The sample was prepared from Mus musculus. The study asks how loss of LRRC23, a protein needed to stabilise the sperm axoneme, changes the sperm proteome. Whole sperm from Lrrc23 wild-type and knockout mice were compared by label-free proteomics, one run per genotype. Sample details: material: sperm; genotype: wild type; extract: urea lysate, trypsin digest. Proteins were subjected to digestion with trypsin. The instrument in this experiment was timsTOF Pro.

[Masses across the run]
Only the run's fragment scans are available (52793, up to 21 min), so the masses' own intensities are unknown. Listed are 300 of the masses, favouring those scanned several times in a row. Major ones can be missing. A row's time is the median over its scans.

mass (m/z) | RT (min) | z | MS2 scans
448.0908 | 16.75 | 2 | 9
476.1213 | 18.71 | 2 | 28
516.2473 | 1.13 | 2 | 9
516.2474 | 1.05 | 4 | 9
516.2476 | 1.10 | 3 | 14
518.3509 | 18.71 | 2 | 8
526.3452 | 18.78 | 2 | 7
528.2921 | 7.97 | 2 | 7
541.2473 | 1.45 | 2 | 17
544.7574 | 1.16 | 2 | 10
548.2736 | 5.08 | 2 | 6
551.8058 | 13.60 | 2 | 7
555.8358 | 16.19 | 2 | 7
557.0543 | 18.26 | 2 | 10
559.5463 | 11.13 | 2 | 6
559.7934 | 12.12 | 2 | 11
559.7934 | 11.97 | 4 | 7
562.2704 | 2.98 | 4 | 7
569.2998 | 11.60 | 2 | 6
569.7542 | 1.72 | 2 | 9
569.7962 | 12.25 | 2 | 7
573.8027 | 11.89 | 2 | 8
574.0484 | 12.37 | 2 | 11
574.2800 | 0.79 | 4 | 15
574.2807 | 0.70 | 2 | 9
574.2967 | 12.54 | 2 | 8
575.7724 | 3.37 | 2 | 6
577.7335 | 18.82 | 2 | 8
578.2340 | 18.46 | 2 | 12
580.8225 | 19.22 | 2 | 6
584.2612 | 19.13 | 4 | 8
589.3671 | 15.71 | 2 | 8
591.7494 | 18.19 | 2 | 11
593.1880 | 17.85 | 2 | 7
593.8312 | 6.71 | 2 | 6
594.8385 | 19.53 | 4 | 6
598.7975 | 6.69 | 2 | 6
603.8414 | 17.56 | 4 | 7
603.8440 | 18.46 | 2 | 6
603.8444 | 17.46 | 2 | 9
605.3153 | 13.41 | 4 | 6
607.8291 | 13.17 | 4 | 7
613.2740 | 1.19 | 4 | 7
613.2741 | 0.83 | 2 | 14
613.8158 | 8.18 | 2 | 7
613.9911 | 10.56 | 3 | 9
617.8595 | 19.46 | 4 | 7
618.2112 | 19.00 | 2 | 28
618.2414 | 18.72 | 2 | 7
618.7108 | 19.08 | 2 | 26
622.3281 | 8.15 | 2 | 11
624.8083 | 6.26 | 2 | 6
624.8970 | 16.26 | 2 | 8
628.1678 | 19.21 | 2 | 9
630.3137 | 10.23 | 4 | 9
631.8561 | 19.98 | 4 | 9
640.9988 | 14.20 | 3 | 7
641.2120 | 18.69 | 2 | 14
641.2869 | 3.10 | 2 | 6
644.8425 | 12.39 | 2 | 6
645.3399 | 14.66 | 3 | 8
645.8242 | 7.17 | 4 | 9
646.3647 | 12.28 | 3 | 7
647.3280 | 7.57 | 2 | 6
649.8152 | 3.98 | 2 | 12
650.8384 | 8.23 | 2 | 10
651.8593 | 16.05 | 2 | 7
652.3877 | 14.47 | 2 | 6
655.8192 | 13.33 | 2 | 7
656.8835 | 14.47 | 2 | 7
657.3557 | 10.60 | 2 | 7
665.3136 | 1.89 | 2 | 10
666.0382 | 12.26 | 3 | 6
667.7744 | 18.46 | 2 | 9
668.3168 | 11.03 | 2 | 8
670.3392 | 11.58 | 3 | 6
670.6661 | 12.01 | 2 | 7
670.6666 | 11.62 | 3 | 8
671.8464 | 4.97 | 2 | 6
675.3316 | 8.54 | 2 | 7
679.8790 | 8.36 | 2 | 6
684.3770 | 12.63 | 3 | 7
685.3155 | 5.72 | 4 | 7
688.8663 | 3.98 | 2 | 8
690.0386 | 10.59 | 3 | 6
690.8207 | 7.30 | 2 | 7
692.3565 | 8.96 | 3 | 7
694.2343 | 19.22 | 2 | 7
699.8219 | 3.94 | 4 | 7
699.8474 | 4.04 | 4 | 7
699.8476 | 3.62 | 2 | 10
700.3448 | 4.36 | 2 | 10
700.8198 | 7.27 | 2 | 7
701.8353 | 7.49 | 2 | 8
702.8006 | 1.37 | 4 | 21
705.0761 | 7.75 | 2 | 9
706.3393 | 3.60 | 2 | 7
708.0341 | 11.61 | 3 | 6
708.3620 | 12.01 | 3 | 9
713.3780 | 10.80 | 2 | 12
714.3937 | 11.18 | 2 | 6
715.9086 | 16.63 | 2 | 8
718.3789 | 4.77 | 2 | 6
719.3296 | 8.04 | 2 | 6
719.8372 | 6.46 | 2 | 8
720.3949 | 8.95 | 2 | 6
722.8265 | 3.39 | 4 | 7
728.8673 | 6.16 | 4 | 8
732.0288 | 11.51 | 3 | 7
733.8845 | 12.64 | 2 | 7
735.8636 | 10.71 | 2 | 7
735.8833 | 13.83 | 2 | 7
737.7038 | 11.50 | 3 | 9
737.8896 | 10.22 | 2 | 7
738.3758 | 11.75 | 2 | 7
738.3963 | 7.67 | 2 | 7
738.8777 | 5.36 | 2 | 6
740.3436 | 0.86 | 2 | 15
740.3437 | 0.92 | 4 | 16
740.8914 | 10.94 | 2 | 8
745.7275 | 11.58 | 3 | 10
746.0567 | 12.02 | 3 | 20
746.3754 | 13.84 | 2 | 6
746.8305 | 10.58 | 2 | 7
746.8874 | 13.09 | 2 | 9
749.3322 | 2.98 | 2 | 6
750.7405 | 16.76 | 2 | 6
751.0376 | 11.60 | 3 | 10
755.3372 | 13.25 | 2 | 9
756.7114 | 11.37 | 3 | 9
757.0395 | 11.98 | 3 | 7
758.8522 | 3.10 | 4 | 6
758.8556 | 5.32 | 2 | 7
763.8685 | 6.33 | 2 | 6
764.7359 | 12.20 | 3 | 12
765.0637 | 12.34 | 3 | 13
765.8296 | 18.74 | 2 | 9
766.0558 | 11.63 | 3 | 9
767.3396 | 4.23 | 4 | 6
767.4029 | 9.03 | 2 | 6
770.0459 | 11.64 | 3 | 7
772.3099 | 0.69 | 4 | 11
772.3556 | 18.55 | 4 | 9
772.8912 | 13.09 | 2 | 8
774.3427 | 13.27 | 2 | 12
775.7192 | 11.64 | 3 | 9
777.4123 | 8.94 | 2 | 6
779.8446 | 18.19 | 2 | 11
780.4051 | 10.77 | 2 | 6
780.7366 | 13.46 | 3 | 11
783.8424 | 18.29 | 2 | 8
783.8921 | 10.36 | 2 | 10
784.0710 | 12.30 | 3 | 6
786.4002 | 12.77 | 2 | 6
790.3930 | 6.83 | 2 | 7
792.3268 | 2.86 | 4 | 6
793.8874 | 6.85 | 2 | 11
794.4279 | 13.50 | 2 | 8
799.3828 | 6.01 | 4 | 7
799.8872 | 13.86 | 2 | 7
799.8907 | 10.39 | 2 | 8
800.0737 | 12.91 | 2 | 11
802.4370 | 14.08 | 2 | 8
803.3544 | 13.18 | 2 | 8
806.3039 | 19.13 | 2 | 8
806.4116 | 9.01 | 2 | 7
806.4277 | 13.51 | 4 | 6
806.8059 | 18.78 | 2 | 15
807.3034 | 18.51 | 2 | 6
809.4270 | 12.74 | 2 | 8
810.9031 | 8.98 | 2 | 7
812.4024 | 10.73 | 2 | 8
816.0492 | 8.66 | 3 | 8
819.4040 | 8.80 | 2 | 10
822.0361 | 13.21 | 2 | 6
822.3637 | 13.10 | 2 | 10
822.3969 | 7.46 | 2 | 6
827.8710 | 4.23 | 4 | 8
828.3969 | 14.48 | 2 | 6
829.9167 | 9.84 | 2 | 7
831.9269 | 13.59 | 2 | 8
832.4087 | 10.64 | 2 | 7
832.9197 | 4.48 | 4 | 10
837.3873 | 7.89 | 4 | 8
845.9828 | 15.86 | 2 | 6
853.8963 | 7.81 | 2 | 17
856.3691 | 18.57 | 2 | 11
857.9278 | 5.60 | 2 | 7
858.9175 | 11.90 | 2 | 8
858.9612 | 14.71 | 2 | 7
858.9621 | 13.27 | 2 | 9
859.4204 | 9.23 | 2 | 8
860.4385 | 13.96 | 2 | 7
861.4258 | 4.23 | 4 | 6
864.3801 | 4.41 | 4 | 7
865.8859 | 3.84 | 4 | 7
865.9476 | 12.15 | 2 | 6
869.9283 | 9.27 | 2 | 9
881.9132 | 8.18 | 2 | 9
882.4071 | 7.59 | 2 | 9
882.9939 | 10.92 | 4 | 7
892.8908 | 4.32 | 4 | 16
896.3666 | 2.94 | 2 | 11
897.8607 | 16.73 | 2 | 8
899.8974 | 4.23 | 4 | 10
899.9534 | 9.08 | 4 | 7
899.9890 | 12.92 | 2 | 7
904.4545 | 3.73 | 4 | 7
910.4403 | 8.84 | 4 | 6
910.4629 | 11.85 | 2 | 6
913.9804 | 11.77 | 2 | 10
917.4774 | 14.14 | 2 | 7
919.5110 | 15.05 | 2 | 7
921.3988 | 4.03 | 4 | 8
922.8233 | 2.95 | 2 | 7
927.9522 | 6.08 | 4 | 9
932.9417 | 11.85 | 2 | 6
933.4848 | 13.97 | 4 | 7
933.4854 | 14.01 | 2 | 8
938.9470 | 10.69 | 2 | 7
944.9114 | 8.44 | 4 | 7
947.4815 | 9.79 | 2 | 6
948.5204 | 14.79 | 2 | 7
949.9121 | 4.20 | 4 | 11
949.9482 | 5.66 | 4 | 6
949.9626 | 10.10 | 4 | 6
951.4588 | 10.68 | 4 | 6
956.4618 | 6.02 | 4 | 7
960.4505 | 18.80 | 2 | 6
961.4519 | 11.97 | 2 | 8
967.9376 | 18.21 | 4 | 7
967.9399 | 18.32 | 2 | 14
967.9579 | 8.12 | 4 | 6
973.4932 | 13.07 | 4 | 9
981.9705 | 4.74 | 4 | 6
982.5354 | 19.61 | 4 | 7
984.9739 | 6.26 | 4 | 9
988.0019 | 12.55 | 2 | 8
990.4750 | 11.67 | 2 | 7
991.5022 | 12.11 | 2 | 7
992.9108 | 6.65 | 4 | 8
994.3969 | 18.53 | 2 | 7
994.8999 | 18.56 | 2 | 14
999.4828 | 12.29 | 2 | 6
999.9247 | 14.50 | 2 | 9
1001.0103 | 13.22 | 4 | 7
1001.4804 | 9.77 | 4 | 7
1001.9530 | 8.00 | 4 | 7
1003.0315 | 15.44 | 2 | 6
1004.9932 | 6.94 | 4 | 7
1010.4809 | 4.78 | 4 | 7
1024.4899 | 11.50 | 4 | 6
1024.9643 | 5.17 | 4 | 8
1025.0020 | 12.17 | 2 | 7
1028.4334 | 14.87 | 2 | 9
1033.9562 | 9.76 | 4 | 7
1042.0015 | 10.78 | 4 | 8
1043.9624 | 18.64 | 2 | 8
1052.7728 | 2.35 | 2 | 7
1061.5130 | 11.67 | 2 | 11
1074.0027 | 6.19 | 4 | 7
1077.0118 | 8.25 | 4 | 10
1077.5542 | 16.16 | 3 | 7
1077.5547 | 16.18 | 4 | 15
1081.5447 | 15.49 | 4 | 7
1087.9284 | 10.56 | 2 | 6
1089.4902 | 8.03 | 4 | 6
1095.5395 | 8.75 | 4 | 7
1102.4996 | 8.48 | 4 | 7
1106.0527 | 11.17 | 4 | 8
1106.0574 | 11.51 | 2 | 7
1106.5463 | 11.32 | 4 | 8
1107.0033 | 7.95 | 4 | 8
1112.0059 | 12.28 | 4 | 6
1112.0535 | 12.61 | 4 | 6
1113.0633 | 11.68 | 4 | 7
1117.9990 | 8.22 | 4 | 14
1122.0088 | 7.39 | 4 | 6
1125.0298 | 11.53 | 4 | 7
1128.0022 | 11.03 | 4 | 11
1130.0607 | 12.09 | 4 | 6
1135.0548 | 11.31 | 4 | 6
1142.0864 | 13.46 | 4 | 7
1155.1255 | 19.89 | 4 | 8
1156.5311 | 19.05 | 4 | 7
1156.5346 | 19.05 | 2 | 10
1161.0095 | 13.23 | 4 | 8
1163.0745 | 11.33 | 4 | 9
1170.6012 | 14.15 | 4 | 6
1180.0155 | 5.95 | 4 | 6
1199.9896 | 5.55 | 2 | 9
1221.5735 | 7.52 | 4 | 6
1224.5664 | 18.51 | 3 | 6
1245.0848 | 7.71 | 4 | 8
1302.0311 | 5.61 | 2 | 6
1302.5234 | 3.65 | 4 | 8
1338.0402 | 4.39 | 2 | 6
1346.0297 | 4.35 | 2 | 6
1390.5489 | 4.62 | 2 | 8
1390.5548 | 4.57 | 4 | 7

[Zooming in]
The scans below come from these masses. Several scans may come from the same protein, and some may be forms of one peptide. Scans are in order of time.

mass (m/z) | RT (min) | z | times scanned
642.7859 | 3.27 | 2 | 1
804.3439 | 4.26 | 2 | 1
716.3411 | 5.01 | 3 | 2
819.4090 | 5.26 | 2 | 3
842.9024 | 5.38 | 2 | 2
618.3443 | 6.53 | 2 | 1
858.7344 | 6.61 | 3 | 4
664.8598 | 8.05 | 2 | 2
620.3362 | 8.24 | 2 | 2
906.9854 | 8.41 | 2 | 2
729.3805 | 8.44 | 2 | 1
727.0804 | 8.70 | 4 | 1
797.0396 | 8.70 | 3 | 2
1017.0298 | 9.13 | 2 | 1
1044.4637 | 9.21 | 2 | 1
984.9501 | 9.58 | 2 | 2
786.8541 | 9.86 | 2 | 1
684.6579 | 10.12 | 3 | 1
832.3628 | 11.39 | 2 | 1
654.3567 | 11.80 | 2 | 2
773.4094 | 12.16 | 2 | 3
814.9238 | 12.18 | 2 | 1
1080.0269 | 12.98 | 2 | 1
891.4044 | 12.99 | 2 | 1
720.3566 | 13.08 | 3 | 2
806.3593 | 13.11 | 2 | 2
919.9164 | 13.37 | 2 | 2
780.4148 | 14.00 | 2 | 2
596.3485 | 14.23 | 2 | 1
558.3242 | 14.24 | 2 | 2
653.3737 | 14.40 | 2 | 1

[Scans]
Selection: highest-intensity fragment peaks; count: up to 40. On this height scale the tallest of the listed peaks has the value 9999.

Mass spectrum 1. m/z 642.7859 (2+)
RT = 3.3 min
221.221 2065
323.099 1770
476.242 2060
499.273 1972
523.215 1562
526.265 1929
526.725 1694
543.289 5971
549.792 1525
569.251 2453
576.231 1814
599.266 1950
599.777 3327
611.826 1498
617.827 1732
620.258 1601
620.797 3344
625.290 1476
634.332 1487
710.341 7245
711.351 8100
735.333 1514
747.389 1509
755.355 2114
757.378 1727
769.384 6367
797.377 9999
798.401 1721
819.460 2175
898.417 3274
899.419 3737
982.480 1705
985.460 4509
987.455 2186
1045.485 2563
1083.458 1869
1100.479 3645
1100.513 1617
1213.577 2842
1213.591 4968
Proposed peptides: {"SPDSTSPSYSTR": "99%"}
Assignments:
| m/z | ion |
|---|---|
| 526.27 | y4 |
| 599.27 | y11^2 |
| 710.34 | y6 |
| 797.38 | y7 |
| 898.42 | y8 |
| 899.42 | y8 iso1 |
| 985.46 | y9 |
| 1083.46 | y10-17 |
| 1100.48 | y10 |

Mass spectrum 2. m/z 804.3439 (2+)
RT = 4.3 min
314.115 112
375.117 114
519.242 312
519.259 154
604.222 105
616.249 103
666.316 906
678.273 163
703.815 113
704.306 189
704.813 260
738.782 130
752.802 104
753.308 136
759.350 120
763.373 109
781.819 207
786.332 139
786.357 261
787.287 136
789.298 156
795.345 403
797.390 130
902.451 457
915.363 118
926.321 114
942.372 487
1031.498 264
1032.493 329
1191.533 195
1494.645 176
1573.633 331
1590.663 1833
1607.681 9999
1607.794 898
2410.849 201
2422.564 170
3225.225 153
Proposed peptides: {"(cam)-GSNTC(cam)EVHFENTR": "65%"}
Assignments:
| m/z | ion |
|---|---|
| 519.26 | y4 |
| 666.32 | y5 |
| 703.82 | y11^2 |
| 786.36 | y6-17 |
| 795.35 | precursor-18^2 |
| 902.45 | y7 |
| 942.37 | b8 |
| 1031.50 | y8 |
| 1032.49 | y8 iso1 |
| 1191.53 | y9 |

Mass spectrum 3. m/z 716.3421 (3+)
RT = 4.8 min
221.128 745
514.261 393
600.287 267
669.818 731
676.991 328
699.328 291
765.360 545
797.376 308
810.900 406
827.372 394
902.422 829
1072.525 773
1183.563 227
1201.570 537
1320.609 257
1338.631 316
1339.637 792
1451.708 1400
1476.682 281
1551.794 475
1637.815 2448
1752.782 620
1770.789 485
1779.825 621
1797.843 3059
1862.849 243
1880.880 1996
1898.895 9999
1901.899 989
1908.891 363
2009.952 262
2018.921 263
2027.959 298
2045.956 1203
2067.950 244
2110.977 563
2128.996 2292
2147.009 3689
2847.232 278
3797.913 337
Proposed peptides: {"TFTC(cam)SVLHEGLHNHHTEK": "99%"}
Assignments:
| m/z | ion |
|---|---|
| 221.13 | a2 |
| 514.26 | y4 |
| 669.82 | y11^2 |
| 765.36 | y6 |
| 810.90 | y14-17^2 |
| 902.42 | y7 |
| 1072.53 | y9 |
| 1183.56 | y10-18 |
| 1201.57 | y10 |
| 1320.61 | y11-18 |
| 1338.63 | y11 |
| 1451.71 | y12 |
| 1637.82 | y14 |
| 1779.83 | y15-18 |
| 1797.84 | y15 |
| 1880.88 | y16-18 |
| 1898.90 | y16 |
| 2027.96 | y17-18 |
| 2045.96 | y17 |
| 2147.01 | precursor |

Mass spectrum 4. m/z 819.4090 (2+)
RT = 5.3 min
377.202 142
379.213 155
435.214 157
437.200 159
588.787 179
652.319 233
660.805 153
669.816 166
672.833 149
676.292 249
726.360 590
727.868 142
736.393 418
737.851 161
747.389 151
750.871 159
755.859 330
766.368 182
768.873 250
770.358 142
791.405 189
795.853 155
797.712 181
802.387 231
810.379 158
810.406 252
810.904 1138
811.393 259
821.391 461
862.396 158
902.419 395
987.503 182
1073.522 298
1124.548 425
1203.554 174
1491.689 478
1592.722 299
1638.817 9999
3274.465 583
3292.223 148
Proposed peptides: {"SVLHEGLHNHHTEK": "99%"}
Assignments:
| m/z | ion |
|---|---|
| 377.20 | y3 |
| 660.81 | y11-18^2 |
| 669.82 | y11^2 |
| 672.83 | b12-18^2 |
| 726.36 | y12^2 |
| 736.39 | b7 |
| 737.85 | b13-17^2 |
| 810.41 | precursor-18^2 |
| 810.90 | precursor-17^2 |
| 902.42 | y7 |
| 987.50 | b9 |
| 1124.55 | b10 |
| 1491.69 | b13 |

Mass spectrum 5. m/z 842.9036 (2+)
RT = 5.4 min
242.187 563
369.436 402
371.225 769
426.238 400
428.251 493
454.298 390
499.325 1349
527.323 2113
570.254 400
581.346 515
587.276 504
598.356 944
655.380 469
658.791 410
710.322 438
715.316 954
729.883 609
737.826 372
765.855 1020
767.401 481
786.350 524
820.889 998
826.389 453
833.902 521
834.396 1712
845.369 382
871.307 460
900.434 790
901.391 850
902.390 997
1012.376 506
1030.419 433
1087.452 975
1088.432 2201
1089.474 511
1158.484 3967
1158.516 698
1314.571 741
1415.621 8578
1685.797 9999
Proposed peptides: {"(cam)-VLTGVAGEDAEC(cam)HAAK": "70%"}
Assignments:
| m/z | ion |
|---|---|
| 242.19 | a2 |
| 371.23 | b3 |
| 426.24 | y4 |
| 428.25 | b4 |
| 499.33 | a5 |
| 527.32 | b5 |
| 598.36 | b6 |
| 655.38 | b7 |
| 715.32 | y6 |
| 786.35 | y7 |
| 833.90 | precursor-18^2 |
| 834.40 | precursor-17^2 |
| 901.39 | y8 |
| 1030.42 | y9 |
| 1087.45 | y10 |
| 1158.48 | y11 |
| 1314.57 | y13 |
| 1415.62 | y14 |

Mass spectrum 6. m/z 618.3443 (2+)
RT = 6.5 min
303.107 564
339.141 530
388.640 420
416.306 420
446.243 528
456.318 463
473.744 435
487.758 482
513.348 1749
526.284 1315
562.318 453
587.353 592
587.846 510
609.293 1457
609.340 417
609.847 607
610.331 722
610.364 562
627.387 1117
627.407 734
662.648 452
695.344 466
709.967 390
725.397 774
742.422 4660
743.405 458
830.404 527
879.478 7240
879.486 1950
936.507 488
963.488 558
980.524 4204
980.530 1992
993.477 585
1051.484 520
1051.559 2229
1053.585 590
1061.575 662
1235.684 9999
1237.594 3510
Proposed peptides: {"ALATHDNPLKR": "99%"}
Assignments:
| m/z | ion |
|---|---|
| 416.31 | y3 |
| 513.35 | y4 |
| 526.28 | y9^2 |
| 609.29 | b6 |
| 609.34 | precursor-18^2 |
| 609.85 | precursor-18^2 iso1 |
| 610.36 | y5-17 |
| 627.39 | y5 |
| 725.40 | y6-17 |
| 742.42 | y6 |
| 879.48 | y7 |
| 963.49 | y8-17 |
| 980.53 | y8 |
| 1051.56 | y9 |
| 1061.58 | b10 |
| 1235.68 | precursor |

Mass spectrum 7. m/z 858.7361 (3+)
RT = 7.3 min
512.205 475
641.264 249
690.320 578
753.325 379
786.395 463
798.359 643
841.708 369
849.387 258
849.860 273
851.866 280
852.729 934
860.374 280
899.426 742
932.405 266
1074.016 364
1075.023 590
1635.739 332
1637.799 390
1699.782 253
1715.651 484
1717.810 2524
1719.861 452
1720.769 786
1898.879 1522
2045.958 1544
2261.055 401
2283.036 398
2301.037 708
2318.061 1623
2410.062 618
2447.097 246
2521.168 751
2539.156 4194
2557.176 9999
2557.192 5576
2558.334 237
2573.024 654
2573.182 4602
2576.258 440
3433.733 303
Compared with scan 3, this peptide measures about 427.18 Da heavier. Shared peaks include scan 3's y14, y16 and y17.
Proposed peptides: {"QQGNTFTC(cam)SVLHEGLHNHHTEK": "90%"}
Assignments:
| m/z | ion |
|---|---|
| 512.21 | b5-17 |
| 852.73 | precursor-18^3 |
| 899.43 | y15^2 |
| 1074.02 | y18^2 |
| 1637.80 | y14 |
| 1898.88 | y16 |
| 2045.96 | y17 |
| 2261.06 | y19 |
| 2301.04 | y20-17 |
| 2318.06 | y20 |
| 2410.06 | b21-18 |

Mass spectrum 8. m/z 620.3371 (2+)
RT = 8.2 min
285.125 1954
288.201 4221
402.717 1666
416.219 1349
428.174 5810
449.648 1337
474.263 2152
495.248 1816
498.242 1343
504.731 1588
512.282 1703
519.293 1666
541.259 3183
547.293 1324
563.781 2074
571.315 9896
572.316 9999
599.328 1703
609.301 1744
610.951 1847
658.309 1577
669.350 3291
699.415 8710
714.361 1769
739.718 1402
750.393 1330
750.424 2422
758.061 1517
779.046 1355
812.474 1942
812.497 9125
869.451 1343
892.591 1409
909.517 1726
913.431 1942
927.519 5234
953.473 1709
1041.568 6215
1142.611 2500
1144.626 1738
Proposed peptides: {"PTNDLKPGELR": "99%"}
Assignments:
| m/z | ion |
|---|---|
| 288.20 | y2 |
| 428.17 | b4 |
| 474.26 | y4 |
| 512.28 | y9-18^2 |
| 541.26 | b5 |
| 571.32 | y5 |
| 669.35 | b6 |
| 699.42 | y6 |
| 812.50 | y7 |
| 909.52 | y8-18 |
| 927.52 | y8 |
| 1041.57 | y9 |
| 1142.61 | y10 |

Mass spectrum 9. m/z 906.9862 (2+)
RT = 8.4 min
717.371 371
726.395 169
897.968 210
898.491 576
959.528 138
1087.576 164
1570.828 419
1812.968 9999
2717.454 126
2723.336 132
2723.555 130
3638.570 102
Proposed peptides: {"ELIEQLQNKPSDLGTK": "90%"}
Assignments:
| m/z | ion |
|---|---|
| 717.37 | y7 |
| 726.40 | b6 |
| 897.97 | precursor-18^2 |
| 1087.58 | y10 |
| 1570.83 | y14 |

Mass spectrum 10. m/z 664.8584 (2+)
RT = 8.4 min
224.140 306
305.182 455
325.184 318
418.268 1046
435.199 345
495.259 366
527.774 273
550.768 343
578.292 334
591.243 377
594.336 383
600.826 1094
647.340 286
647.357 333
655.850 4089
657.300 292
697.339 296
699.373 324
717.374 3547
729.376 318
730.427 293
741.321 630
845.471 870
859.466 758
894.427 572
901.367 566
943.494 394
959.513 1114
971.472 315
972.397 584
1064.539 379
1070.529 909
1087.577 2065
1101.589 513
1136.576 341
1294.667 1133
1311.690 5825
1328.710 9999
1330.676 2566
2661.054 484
Proposed peptides: {"QLQNKPSDLGTK": "99%"}
Assignments:
| m/z | ion |
|---|---|
| 224.14 | b2-18 |
| 305.18 | y3 |
| 418.27 | y4 |
| 594.34 | b5-18 |
| 600.83 | y11^2 |
| 655.85 | precursor-18^2 |
| 699.37 | y7-18 |
| 717.37 | y7 |
| 845.47 | y8 |
| 894.43 | b8-17 |
| 959.51 | y9 |
| 1064.54 | b10-17 |
| 1070.53 | y10-17 |
| 1087.58 | y10 |
| 1328.71 | precursor |

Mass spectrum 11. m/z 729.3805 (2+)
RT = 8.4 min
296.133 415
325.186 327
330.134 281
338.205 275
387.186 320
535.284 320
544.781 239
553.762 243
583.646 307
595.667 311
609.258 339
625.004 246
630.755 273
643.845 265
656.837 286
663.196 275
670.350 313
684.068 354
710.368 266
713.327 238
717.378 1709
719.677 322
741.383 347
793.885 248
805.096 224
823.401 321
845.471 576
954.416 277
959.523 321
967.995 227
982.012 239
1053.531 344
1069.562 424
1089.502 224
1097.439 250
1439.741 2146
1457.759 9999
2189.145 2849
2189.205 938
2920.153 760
Relative to scan 10, this peptide measures about 129.04 Da heavier. Shared peaks include that scan's y7, y8 and y9.
Proposed peptides: {"EQLQNKPSDLGTK": "80%"}
Assignments:
| m/z | ion |
|---|---|
| 535.28 | y10-18^2 |
| 717.38 | y7 |
| 741.38 | b6 |
| 845.47 | y8 |
| 959.52 | y9 |
| 1069.56 | y10-18 |
| 1457.76 | precursor |

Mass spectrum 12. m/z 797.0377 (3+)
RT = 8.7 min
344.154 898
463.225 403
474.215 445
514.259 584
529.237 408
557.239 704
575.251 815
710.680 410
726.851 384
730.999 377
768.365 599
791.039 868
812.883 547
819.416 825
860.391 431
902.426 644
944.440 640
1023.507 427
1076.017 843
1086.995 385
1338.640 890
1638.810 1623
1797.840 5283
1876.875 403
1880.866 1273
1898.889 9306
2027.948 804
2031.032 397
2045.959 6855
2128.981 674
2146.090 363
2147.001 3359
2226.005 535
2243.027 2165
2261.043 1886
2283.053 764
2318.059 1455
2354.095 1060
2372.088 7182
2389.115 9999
Compared with scan 3, the neutral mass is about 242.09 Da heavier. Recurring here: scan 3's y4, y7, y11, y15, y16 and y17.
Proposed peptides: {"AGNTFTC(cam)SVLHEGLHNHHTEK": "99%"}
Assignments:
| m/z | ion |
|---|---|
| 344.15 | b4 |
| 514.26 | y4 |
| 575.25 | b6-17 |
| 791.04 | precursor-18^3 |
| 812.88 | b15^2 |
| 819.42 | y14^2 |
| 902.43 | y7 |
| 1338.64 | y11 |
| 1797.84 | y15 |
| 1880.87 | y16-18 |
| 1898.89 | y16 |
| 2027.95 | y17-18 |
| 2045.96 | y17 |
| 2128.98 | y18-18 |
| 2147.00 | y18 |
| 2226.01 | b20-17 |
| 2243.03 | b20 |
| 2261.04 | y19 |
| 2318.06 | y20 |
| 2389.12 | precursor |

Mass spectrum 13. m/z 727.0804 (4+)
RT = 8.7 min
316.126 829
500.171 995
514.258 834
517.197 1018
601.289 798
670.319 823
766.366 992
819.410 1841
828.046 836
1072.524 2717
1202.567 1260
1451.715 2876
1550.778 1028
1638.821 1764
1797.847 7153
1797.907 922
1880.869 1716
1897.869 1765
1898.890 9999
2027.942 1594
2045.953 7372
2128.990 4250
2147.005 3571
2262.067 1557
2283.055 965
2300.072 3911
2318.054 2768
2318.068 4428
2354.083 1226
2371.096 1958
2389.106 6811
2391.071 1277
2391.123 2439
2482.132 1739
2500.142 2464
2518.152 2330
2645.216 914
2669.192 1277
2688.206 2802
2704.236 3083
Relative to scan 12, the neutral mass is about 516.20 Da heavier. The peaks in common include that scan's y4, y14^2, y15, y16, y17, y18 and y20.
Proposed peptides: {"SNWEAGNTFTC(cam)SVLHEGLHNHHTEK": "99%"}
Assignments:
| m/z | ion |
|---|---|
| 316.13 | internal WE |
| 500.17 | b4-17 |
| 514.26 | y4 |
| 517.20 | b4 |
| 601.29 | y10^2 |
| 819.41 | y14^2 |
| 1072.52 | y9 |
| 1451.72 | y12 |
| 1550.78 | y13 |
| 1797.85 | y15 |
| 1880.87 | y16-18 |
| 1898.89 | y16 |
| 2027.94 | y17-18 |
| 2045.95 | y17 |
| 2128.99 | y18-18 |
| 2147.01 | y18 |
| 2300.07 | y20-18 |
| 2318.07 | y20 |
| 2371.10 | y21-18 |
| 2389.11 | y21 |
| 2500.14 | y22-18 |
| 2518.15 | y22 |
| 2704.24 | y23 |

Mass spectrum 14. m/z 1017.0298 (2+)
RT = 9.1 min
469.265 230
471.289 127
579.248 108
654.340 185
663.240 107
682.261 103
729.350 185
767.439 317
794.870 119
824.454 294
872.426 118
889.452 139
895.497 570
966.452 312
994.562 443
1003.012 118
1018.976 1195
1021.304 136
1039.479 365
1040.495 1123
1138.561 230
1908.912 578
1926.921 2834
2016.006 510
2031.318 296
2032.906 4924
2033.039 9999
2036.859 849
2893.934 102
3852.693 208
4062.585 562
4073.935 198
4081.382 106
Proposed peptides: {"(cam)-VVNVANLGAVPSSQDNVHR": "40%"}
Assignments:
| m/z | ion |
|---|---|
| 767.44 | b7 |
| 824.45 | b8 |
| 889.45 | y17^2 |
| 895.50 | b9 |
| 994.56 | b10 |
| 1039.48 | y9 |
| 1138.56 | y10 |
| 2033.04 | precursor |

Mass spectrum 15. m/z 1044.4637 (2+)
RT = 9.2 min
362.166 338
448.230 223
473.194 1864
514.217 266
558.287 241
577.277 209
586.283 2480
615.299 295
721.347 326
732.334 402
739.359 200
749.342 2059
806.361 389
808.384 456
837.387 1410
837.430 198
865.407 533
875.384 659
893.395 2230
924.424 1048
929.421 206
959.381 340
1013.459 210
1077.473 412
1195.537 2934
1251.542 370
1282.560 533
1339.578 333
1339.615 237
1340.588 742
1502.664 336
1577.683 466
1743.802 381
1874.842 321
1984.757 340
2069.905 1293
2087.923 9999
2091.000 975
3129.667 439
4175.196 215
Proposed peptides: {"(cam)-ASEQIYGSPSSSPYEC(cam)LR": "75%"}
Assignments:
| m/z | ion |
|---|---|
| 448.23 | y3 |
| 473.19 | b4 |
| 558.29 | a5 |
| 577.28 | y4 |
| 586.28 | b5 |
| 721.35 | a6 |
| 732.33 | b6-17 |
| 749.34 | b6 |
| 806.36 | b7 |
| 808.38 | y14^2 |
| 837.39 | y6 |
| 875.38 | b8-18 |
| 893.40 | b8 |
| 924.42 | y7 |
| 1077.47 | b10 |
| 1195.54 | y10 |
| 1251.54 | b12 |
| 1282.56 | y11 |
| 1339.58 | y12 |
| 1502.66 | y13 |
| 1743.80 | y15 |
| 2087.92 | precursor |

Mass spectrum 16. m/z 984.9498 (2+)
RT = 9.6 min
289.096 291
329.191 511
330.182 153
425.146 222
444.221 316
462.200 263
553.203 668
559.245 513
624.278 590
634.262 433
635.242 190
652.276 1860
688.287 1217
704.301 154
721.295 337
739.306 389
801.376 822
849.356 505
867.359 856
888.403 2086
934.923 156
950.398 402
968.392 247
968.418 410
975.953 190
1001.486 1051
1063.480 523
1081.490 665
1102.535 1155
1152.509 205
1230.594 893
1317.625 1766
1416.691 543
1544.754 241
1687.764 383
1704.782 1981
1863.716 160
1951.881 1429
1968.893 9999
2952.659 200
Proposed peptides: {"TYC(cam)QVSQTLSLEDDPGR": "99%"}
Assignments:
| m/z | ion |
|---|---|
| 289.10 | internal C(cam)Q |
| 329.19 | y3 |
| 425.15 | b3 |
| 444.22 | y4 |
| 553.20 | b4 |
| 559.25 | y5 |
| 624.28 | a5 |
| 634.26 | b5-18 |
| 635.24 | b5-17 |
| 652.28 | b5 |
| 688.29 | y6 |
| 721.30 | b6-18 |
| 739.31 | b6 |
| 801.38 | y7 |
| 849.36 | b7-18 |
| 867.36 | b7 |
| 888.40 | y8 |
| 950.40 | b8-18 |
| 968.42 | b8 |
| 975.95 | precursor-18^2 |
| 1001.49 | y9 |
| 1063.48 | b9-18 |
| 1081.49 | b9 |
| 1102.54 | y10 |
| 1230.59 | y11 |
| 1317.63 | y12 |
| 1416.69 | y13 |
| 1544.75 | y14 |
| 1687.76 | y15-17 |
| 1704.78 | y15 |
| 1968.89 | precursor |

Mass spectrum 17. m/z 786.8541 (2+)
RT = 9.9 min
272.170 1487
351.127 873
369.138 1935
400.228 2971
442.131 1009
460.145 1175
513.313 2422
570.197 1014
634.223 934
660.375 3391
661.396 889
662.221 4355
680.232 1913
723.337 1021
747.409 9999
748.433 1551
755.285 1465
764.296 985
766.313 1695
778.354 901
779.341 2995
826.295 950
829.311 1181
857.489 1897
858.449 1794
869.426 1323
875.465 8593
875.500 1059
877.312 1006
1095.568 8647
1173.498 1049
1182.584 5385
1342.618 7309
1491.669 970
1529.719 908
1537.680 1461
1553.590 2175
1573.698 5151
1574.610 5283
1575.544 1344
Proposed peptides: no peptide assigned

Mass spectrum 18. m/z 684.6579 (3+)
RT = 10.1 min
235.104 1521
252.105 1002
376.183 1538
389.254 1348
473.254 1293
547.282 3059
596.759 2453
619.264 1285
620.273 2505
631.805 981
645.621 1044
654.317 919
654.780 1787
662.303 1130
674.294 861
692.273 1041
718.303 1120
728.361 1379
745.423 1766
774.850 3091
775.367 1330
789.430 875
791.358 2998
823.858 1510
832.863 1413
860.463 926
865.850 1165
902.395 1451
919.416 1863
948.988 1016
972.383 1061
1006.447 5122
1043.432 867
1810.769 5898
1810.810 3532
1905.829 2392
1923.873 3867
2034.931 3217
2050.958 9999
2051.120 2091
Proposed peptides: {"KIFDLQDWSQEDERDK": "99%"}
Assignments:
| m/z | ion |
|---|---|
| 376.18 | internal IFD |
| 389.25 | b3 |
| 547.28 | y4 |
| 596.76 | y9^2 |
| 662.30 | y5 |
| 718.30 | y11^2 |
| 745.42 | b6 |
| 774.85 | y12^2 |
| 791.36 | y6 |
| 823.86 | y13-17^2 |
| 860.46 | b7 |
| 902.40 | y7-17 |
| 919.42 | y7 |
| 1006.45 | y8 |
| 1810.77 | y14 |
| 1905.83 | b15 |
| 1923.87 | y15 |

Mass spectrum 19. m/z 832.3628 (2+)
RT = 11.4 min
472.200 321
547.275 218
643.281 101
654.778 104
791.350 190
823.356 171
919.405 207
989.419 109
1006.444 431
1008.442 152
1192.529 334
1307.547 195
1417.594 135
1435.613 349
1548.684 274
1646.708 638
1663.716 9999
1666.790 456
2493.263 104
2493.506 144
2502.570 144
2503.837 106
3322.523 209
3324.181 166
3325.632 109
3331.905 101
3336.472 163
Relative to scan 18, this peptide measures about 388.24 Da lighter. The peaks in common include scan 18's y4, y6, y7 and y8.
Proposed peptides: {"DLQDWSQEDERDK": "99%"}
Assignments:
| m/z | ion |
|---|---|
| 472.20 | b4 |
| 547.28 | y4 |
| 791.35 | y6 |
| 823.36 | precursor-18^2 |
| 919.41 | y7 |
| 989.42 | y8-17 |
| 1006.44 | y8 |
| 1192.53 | y9 |
| 1307.55 | y10 |
| 1417.59 | y11-18 |
| 1435.61 | y11 |
| 1548.68 | y12 |
| 1663.72 | precursor |

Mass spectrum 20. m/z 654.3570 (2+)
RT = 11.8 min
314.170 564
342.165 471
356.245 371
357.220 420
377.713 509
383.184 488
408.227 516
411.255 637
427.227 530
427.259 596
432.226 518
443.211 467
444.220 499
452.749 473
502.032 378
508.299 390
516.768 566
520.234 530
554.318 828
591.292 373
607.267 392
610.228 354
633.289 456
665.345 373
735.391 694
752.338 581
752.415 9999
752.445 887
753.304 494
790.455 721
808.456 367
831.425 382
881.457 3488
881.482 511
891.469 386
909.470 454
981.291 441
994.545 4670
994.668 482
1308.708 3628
Proposed peptides: {"AEILEPFHPVR": "99%"}
Assignments:
| m/z | ion |
|---|---|
| 314.17 | b3 |
| 427.26 | b4 |
| 432.23 | y7-18^2 |
| 508.30 | y4 |
| 554.32 | y9^2 |
| 735.39 | y6-17 |
| 752.42 | y6 |
| 881.46 | y7 |
| 994.55 | y8 |

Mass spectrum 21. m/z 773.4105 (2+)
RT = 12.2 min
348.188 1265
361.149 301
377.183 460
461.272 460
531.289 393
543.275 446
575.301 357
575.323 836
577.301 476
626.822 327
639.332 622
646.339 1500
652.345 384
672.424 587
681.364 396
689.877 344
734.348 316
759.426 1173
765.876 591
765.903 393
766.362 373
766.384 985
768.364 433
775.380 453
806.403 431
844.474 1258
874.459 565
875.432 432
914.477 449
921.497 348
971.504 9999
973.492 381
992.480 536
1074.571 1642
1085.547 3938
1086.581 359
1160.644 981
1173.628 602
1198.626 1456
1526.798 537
Proposed peptides: {"LAYINPDLALE(cam)EK": "35%", "LAYINPDLALEE(cam)K": "35%"}
Same sequence; the site is what is uncertain.
Assignments (first sequence):
| m/z | ion |
|---|---|
| 348.19 | b3 |
| 461.27 | b4 |
| 543.28 | y9^2 |
| 575.30 | y4 |
| 575.32 | b5 |
| 646.34 | y5 |
| 681.36 | y11^2 |
| 759.43 | y6 |
| 874.46 | y7 |
| 971.50 | b9 |
| 1085.55 | y9 |
| 1198.63 | y10 |

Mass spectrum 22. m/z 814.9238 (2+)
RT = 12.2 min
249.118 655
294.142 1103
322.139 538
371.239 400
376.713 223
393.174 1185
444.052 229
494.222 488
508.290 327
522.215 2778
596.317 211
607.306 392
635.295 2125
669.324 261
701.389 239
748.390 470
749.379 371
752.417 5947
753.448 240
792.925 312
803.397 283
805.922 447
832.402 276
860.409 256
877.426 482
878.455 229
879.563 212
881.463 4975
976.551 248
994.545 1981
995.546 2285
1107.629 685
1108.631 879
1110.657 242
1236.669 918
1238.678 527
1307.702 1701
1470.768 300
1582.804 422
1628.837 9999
Against scan 20, this peptide measures about 321.13 Da heavier. Recurring here: scan 20's y4, y6, y7 and y8. Shifted by that mass: scan 20's b3 to 635.30 (b5 here), b4 to 748.39 (b6 here).
Proposed peptides: {"(cam)-TYAEILEPFHPVR": "85%"}
Assignments:
| m/z | ion |
|---|---|
| 294.14 | a2 |
| 322.14 | b2 |
| 371.24 | y3 |
| 376.71 | y6^2 |
| 393.17 | b3 |
| 494.22 | a4 |
| 508.29 | y4 |
| 522.22 | b4 |
| 607.31 | a5 |
| 635.30 | b5 |
| 669.32 | b11-18^2 |
| 748.39 | b6 |
| 752.42 | y6 |
| 805.92 | precursor-18^2 |
| 877.43 | b7 |
| 881.46 | y7 |
| 994.55 | y8 |
| 995.55 | y8 iso1 |
| 1107.63 | y9 |
| 1108.63 | y9 iso1 |
| 1236.67 | y10 |
| 1307.70 | y11 |
| 1470.77 | y12 |
| 1628.84 | precursor |

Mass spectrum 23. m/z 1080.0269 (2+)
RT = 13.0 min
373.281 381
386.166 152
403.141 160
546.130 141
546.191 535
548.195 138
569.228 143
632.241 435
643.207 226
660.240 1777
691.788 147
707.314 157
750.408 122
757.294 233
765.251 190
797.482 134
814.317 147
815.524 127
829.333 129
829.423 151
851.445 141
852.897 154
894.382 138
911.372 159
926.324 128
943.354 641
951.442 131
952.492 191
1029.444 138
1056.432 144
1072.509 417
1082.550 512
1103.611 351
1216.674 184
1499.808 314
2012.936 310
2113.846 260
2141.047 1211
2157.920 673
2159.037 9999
Proposed peptides: {"(cam)-AEQC(cam)NPGELC(cam)QETVLLIK": "70%"}
Assignments:
| m/z | ion |
|---|---|
| 373.28 | y3 |
| 386.17 | b3 |
| 403.14 | internal QC(cam)N |
| 546.19 | b4 |
| 632.24 | a5 |
| 643.21 | b5-17 |
| 660.24 | b5 |
| 750.41 | y13^2 |
| 757.29 | b6 |
| 814.32 | b7 |
| 815.52 | y7 |
| 926.32 | b8-17 |
| 943.35 | b8 |
| 1056.43 | b9 |
| 1103.61 | y9 |
| 1216.67 | y10 |
| 1499.81 | y13 |
| 2012.94 | b17 |
| 2159.04 | precursor |

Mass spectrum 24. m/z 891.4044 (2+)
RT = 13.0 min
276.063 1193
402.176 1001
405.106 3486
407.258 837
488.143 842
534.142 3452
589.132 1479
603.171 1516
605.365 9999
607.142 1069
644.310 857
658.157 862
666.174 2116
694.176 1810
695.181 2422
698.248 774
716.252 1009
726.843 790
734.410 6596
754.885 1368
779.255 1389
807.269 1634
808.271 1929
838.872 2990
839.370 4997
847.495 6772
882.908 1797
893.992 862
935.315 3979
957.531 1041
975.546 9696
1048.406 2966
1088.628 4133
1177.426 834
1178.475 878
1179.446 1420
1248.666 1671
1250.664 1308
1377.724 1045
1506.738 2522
Proposed peptides: {"DC(cam)EEC(cam)IQLEPTFIK": "99%"}
Assignments:
| m/z | ion |
|---|---|
| 276.06 | b2 |
| 402.18 | internal C(cam)IQ |
| 405.11 | b3 |
| 407.26 | y3 |
| 534.14 | b4 |
| 605.37 | y5 |
| 694.18 | b5 |
| 734.41 | y6 |
| 807.27 | b6 |
| 847.50 | y7 |
| 882.91 | precursor-17^2 |
| 935.32 | b7 |
| 957.53 | y8-18 |
| 975.55 | y8 |
| 1048.41 | b8 |
| 1088.63 | y9 |
| 1248.67 | y10 |
| 1377.72 | y11 |
| 1506.74 | y12 |

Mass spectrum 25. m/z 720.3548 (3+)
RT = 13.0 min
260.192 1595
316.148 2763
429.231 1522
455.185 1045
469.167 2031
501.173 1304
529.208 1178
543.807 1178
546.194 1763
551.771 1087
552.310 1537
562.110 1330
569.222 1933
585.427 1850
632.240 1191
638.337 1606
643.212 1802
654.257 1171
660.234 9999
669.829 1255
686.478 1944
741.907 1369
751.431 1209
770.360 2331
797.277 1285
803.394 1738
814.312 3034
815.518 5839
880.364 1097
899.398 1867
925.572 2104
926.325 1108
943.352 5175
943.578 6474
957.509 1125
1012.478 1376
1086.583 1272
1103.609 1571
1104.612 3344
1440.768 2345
Proposed peptides: {"(cam)-AEQC(cam)NPGELC(cam)QETVLLIK": "70%"}
Assignments:
| m/z | ion |
|---|---|
| 260.19 | y2 |
| 546.19 | b4 |
| 552.31 | y9^2 |
| 585.43 | y5 |
| 632.24 | a5 |
| 643.21 | b5-17 |
| 660.23 | b5 |
| 686.48 | y6 |
| 797.28 | b7-17 |
| 814.31 | b7 |
| 815.52 | y7 |
| 925.57 | y8-18 |
| 926.33 | b8-17 |
| 943.35 | b8 |
| 943.58 | y8 |
| 1086.58 | y9-17 |
| 1103.61 | y9 |

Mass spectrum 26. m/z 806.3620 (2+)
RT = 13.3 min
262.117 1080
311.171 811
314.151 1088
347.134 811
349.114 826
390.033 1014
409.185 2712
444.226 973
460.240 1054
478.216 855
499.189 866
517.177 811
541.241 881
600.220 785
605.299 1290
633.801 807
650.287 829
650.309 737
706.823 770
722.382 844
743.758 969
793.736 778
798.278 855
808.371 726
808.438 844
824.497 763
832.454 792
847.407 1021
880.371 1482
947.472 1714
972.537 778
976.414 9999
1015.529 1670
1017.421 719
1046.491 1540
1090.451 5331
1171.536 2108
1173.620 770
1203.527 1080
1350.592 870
Proposed peptides: {"FNFLNPNDPYHAY": "99%"}
Assignments:
| m/z | ion |
|---|---|
| 262.12 | b2 |
| 409.19 | b3 |
| 650.29 | y5 |
| 706.82 | b12-18^2 |
| 847.41 | b7 |
| 976.41 | y8 |
| 1090.45 | y9 |
| 1203.53 | y10 |
| 1350.59 | y11 |

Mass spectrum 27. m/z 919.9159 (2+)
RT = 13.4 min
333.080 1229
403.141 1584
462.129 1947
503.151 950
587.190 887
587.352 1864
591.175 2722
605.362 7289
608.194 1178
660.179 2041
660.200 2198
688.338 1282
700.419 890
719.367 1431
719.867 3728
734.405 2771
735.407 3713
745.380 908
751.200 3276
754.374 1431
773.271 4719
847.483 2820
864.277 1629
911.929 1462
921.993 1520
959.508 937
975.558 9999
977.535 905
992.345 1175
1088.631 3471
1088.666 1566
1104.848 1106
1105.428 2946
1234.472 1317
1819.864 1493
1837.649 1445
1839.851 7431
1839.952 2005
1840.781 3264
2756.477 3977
Relative to scan 24, the neutral mass is about 57.02 Da heavier. Shared peaks include scan 24's y5, y6, y7, y8 and y9. Moved by the same mass: scan 24's b2 to 333.08, b3 to 462.13, b4 to 591.18, b5 to 751.20, b6 to 864.28.
Proposed peptides: {"(cam)-DC(cam)EEC(cam)IQLEPTFIK": "85%", "D(cam)C(cam)EEC(cam)IQLEPTFIK": "5%"}
Same sequence; the site is what is uncertain.
Assignments (first sequence):
| m/z | ion |
|---|---|
| 333.08 | b2 |
| 462.13 | b3 |
| 587.35 | y5-18 |
| 591.18 | b4 |
| 605.36 | y5 |
| 734.41 | y6 |
| 751.20 | b5 |
| 847.48 | y7 |
| 864.28 | b6 |
| 975.56 | y8 |
| 992.35 | b7 |
| 1088.63 | y9 |
| 1105.43 | b8 |
| 1234.47 | b9 |

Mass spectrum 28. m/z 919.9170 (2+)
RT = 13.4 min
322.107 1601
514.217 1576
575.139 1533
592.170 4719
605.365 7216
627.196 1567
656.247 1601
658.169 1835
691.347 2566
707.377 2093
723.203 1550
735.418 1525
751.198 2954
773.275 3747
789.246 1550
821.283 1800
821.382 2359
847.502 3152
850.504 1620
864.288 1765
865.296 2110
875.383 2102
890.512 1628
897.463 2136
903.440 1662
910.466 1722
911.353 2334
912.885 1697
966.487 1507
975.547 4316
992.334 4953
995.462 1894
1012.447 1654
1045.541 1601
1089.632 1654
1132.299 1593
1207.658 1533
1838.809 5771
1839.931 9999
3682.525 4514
Proposed peptides: {"(cam)-DC(cam)EEC(cam)IQLEPTFIK": "15%", "DC(cam)EE(cam)C(cam)IQLEPTFIK": "10%", "DC(cam)E(cam)EC(cam)IQLEPTFIK": "5%", "D(cam)C(cam)EEC(cam)IQLEPTFIK": "5%"}
Same sequence; the site is what is uncertain.
Assignments (first sequence):
| m/z | ion |
|---|---|
| 605.37 | y5 |
| 723.20 | a5 |
| 751.20 | b5 |
| 847.50 | y7 |
| 864.29 | b6 |
| 975.55 | y8 |
| 992.33 | b7 |

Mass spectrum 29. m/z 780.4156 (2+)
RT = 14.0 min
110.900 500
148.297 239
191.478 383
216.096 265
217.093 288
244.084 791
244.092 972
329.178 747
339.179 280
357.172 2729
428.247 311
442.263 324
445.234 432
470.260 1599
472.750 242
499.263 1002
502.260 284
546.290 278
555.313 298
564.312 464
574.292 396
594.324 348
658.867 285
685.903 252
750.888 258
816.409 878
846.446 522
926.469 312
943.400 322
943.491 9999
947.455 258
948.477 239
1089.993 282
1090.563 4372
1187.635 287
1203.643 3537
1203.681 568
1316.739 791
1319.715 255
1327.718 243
Proposed peptides: {"(cam)-DAILFPSFIHSQK": "35%", "(cam)-DALLFPSFIHSQK": "35%", "D(cam)AILFPSFIHSQK": "5%"}
Assignments (first sequence):
| m/z | ion |
|---|---|
| 216.10 | a2 |
| 244.09 | b2 |
| 329.18 | a3 |
| 357.17 | b3 |
| 442.26 | a4 |
| 470.26 | b4 |
| 499.26 | y4 |
| 594.32 | y5-18 |
| 658.87 | y11^2 |
| 846.45 | y7 |
| 926.47 | y8-17 |
| 943.49 | y8 |
| 948.48 | b8 |
| 1090.56 | y9 |
| 1203.64 | y10 |
| 1316.74 | y11 |

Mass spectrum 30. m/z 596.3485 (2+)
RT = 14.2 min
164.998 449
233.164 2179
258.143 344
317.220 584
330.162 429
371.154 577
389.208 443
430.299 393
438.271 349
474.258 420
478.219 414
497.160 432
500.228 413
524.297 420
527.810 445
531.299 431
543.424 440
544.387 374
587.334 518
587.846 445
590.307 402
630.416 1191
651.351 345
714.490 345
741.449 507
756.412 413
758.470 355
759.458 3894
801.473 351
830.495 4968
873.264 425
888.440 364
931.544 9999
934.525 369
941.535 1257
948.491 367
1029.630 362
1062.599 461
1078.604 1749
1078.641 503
Proposed peptides: {"LFTAESLIGLK": "99%"}
Assignments:
| m/z | ion |
|---|---|
| 233.16 | a2 |
| 317.22 | y3 |
| 330.16 | internal ESL |
| 430.30 | y4 |
| 531.30 | y10-17^2 |
| 587.85 | precursor-17^2 |
| 630.42 | y6 |
| 741.45 | y7-18 |
| 759.46 | y7 |
| 830.50 | y8 |
| 931.54 | y9 |
| 1078.60 | y10 |

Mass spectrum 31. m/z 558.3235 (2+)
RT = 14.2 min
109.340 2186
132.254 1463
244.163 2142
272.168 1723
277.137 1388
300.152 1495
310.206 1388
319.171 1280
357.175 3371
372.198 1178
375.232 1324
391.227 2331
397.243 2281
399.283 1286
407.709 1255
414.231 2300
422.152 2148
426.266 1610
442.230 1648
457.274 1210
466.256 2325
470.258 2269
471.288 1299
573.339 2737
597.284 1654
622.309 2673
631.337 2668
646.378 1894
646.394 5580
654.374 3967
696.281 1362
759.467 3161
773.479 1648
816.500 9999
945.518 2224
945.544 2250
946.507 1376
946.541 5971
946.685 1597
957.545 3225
Proposed peptides: {"(cam)-IEGLLAAFPK": "85%"}
Assignments:
| m/z | ion |
|---|---|
| 244.16 | y2 |
| 300.15 | b2 |
| 357.18 | b3 |
| 391.23 | y3 |
| 470.26 | b4 |
| 646.39 | y6 |
| 654.37 | b6 |
| 759.47 | y7 |
| 816.50 | y8 |
| 945.54 | y9 |

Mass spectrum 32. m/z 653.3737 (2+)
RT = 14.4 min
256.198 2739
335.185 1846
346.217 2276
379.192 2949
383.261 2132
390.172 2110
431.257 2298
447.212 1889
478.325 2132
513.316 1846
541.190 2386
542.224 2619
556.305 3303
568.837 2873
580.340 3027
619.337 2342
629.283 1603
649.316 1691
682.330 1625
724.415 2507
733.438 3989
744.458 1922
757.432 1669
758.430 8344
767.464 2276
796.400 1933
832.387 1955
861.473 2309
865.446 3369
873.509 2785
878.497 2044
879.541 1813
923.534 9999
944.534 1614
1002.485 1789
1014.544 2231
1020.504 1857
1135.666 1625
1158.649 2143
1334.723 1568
Against scan 30, this peptide measures about 114.05 Da heavier. Shifted by that mass: that scan's y6 to 744.46 (y7 here), y7 to 873.51 (y8 here), y8 to 944.53 (y9 here).
Proposed peptides: {"LFTAESLIGLKN": "85%"}
Assignments:
| m/z | ion |
|---|---|
| 431.26 | y4 |
| 649.32 | b6 |
| 744.46 | y7 |
| 873.51 | y8 |
| 944.53 | y9 |

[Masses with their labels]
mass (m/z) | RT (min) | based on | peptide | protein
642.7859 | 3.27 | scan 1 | SPDSTSPSYSTR | Trappc12
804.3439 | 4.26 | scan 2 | (cam)-GSNTC(cam)EVHFENTR (uncertain) | Acad9, if the peptide is right
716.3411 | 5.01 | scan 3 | TFTC(cam)SVLHEGLHNHHTEK | Anti-H5N1 hemagglutinin monoclonal anitbody H5M9 heavy chain (U5LP42)
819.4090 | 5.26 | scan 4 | SVLHEGLHNHHTEK | Anti-H5N1 hemagglutinin monoclonal anitbody H5M9 heavy chain (U5LP42)
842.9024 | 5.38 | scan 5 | (cam)-VLTGVAGEDAEC(cam)HAAK (uncertain) | Ipo7, if the peptide is right
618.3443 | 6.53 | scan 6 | ALATHDNPLKR | Atp2a2
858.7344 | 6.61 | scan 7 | QQGNTFTC(cam)SVLHEGLHNHHTEK | -
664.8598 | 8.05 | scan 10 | QLQNKPSDLGTK | Stip1
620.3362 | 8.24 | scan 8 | PTNDLKPGELR | Mtco2
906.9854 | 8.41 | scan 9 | ELIEQLQNKPSDLGTK | Stip1
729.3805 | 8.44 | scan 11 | EQLQNKPSDLGTK (uncertain) | Stip1, if the peptide is right
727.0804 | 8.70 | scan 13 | SNWEAGNTFTC(cam)SVLHEGLHNHHTEK | Anti-H5N1 hemagglutinin monoclonal anitbody H5M9 heavy chain (U5LP42)
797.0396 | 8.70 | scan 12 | AGNTFTC(cam)SVLHEGLHNHHTEK | Anti-H5N1 hemagglutinin monoclonal anitbody H5M9 heavy chain (U5LP42)
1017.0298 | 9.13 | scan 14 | (cam)-VVNVANLGAVPSSQDNVHR (only a guess) | Ap3b1, if the peptide is right
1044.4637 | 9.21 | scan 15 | (cam)-ASEQIYGSPSSSPYEC(cam)LR (uncertain) | Dctn1, if the peptide is right
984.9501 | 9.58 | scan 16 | TYC(cam)QVSQTLSLEDDPGR | Tex101
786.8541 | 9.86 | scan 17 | unknown | -
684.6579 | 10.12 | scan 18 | KIFDLQDWSQEDERDK | Sucla2
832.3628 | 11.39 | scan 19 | DLQDWSQEDERDK | Sucla2
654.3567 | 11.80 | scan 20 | AEILEPFHPVR | Ndufc2
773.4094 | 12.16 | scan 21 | LAYINPDLALE(cam)EK (only a guess) | Stip1, if the peptide is right
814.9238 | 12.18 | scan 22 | (cam)-TYAEILEPFHPVR | Ndufc2
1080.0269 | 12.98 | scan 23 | (cam)-AEQC(cam)NPGELC(cam)QETVLLIK (uncertain) | Tex101, if the peptide is right
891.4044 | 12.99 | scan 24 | DC(cam)EEC(cam)IQLEPTFIK | Stip1
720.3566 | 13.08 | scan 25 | (cam)-AEQC(cam)NPGELC(cam)QETVLLIK (uncertain) | Tex101, if the peptide is right
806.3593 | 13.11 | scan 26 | FNFLNPNDPYHAY | Sf3a1
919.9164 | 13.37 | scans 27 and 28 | (cam)-DC(cam)EEC(cam)IQLEPTFIK (site uncertain) | Stip1
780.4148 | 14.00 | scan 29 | (cam)-DAILFPSFIHSQK (only a guess) | Cat, if the peptide is right
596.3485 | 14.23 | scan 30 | LFTAESLIGLK | Arcn1
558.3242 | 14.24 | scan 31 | (cam)-IEGLLAAFPK | Arcn1
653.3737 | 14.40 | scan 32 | LFTAESLIGLKN | Arcn1

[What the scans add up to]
- Scans 3, 4, 12 and 13: 4 peptides of Anti-H5N1 hemagglutinin monoclonal anitbody H5M9 heavy chain (U5LP42). These scans cover residues 431-455 of its 463 residues.
- Scans 9, 10, 24 and 27: 3 peptides of Stress-induced-phosphoprotein 1 (Stip1, Q60864). These scans cover residues 154-169 and 416-429 of its 543 residues. Scans 11, 21 and 28 may belong here too.
- Scans 18 and 19: 2 peptides of Succinate--CoA ligase [ADP-forming] subunit beta, mitochondrial (Sucla2, Q9Z2I9). These scans cover residues 287-302 of its 463 residues.
- Scans 20 and 22: 2 peptides of NADH dehydrogenase [ubiquinone] 1 subunit C2 (Ndufc2, Q9CQ54). These scans cover residues 108-120 of its 120 residues.
- Scans 30, 31 and 32: 3 peptides of Coatomer subunit delta (Arcn1, Q5XJY5). These scans cover residues 29-38 and 337-348 of its 511 residues.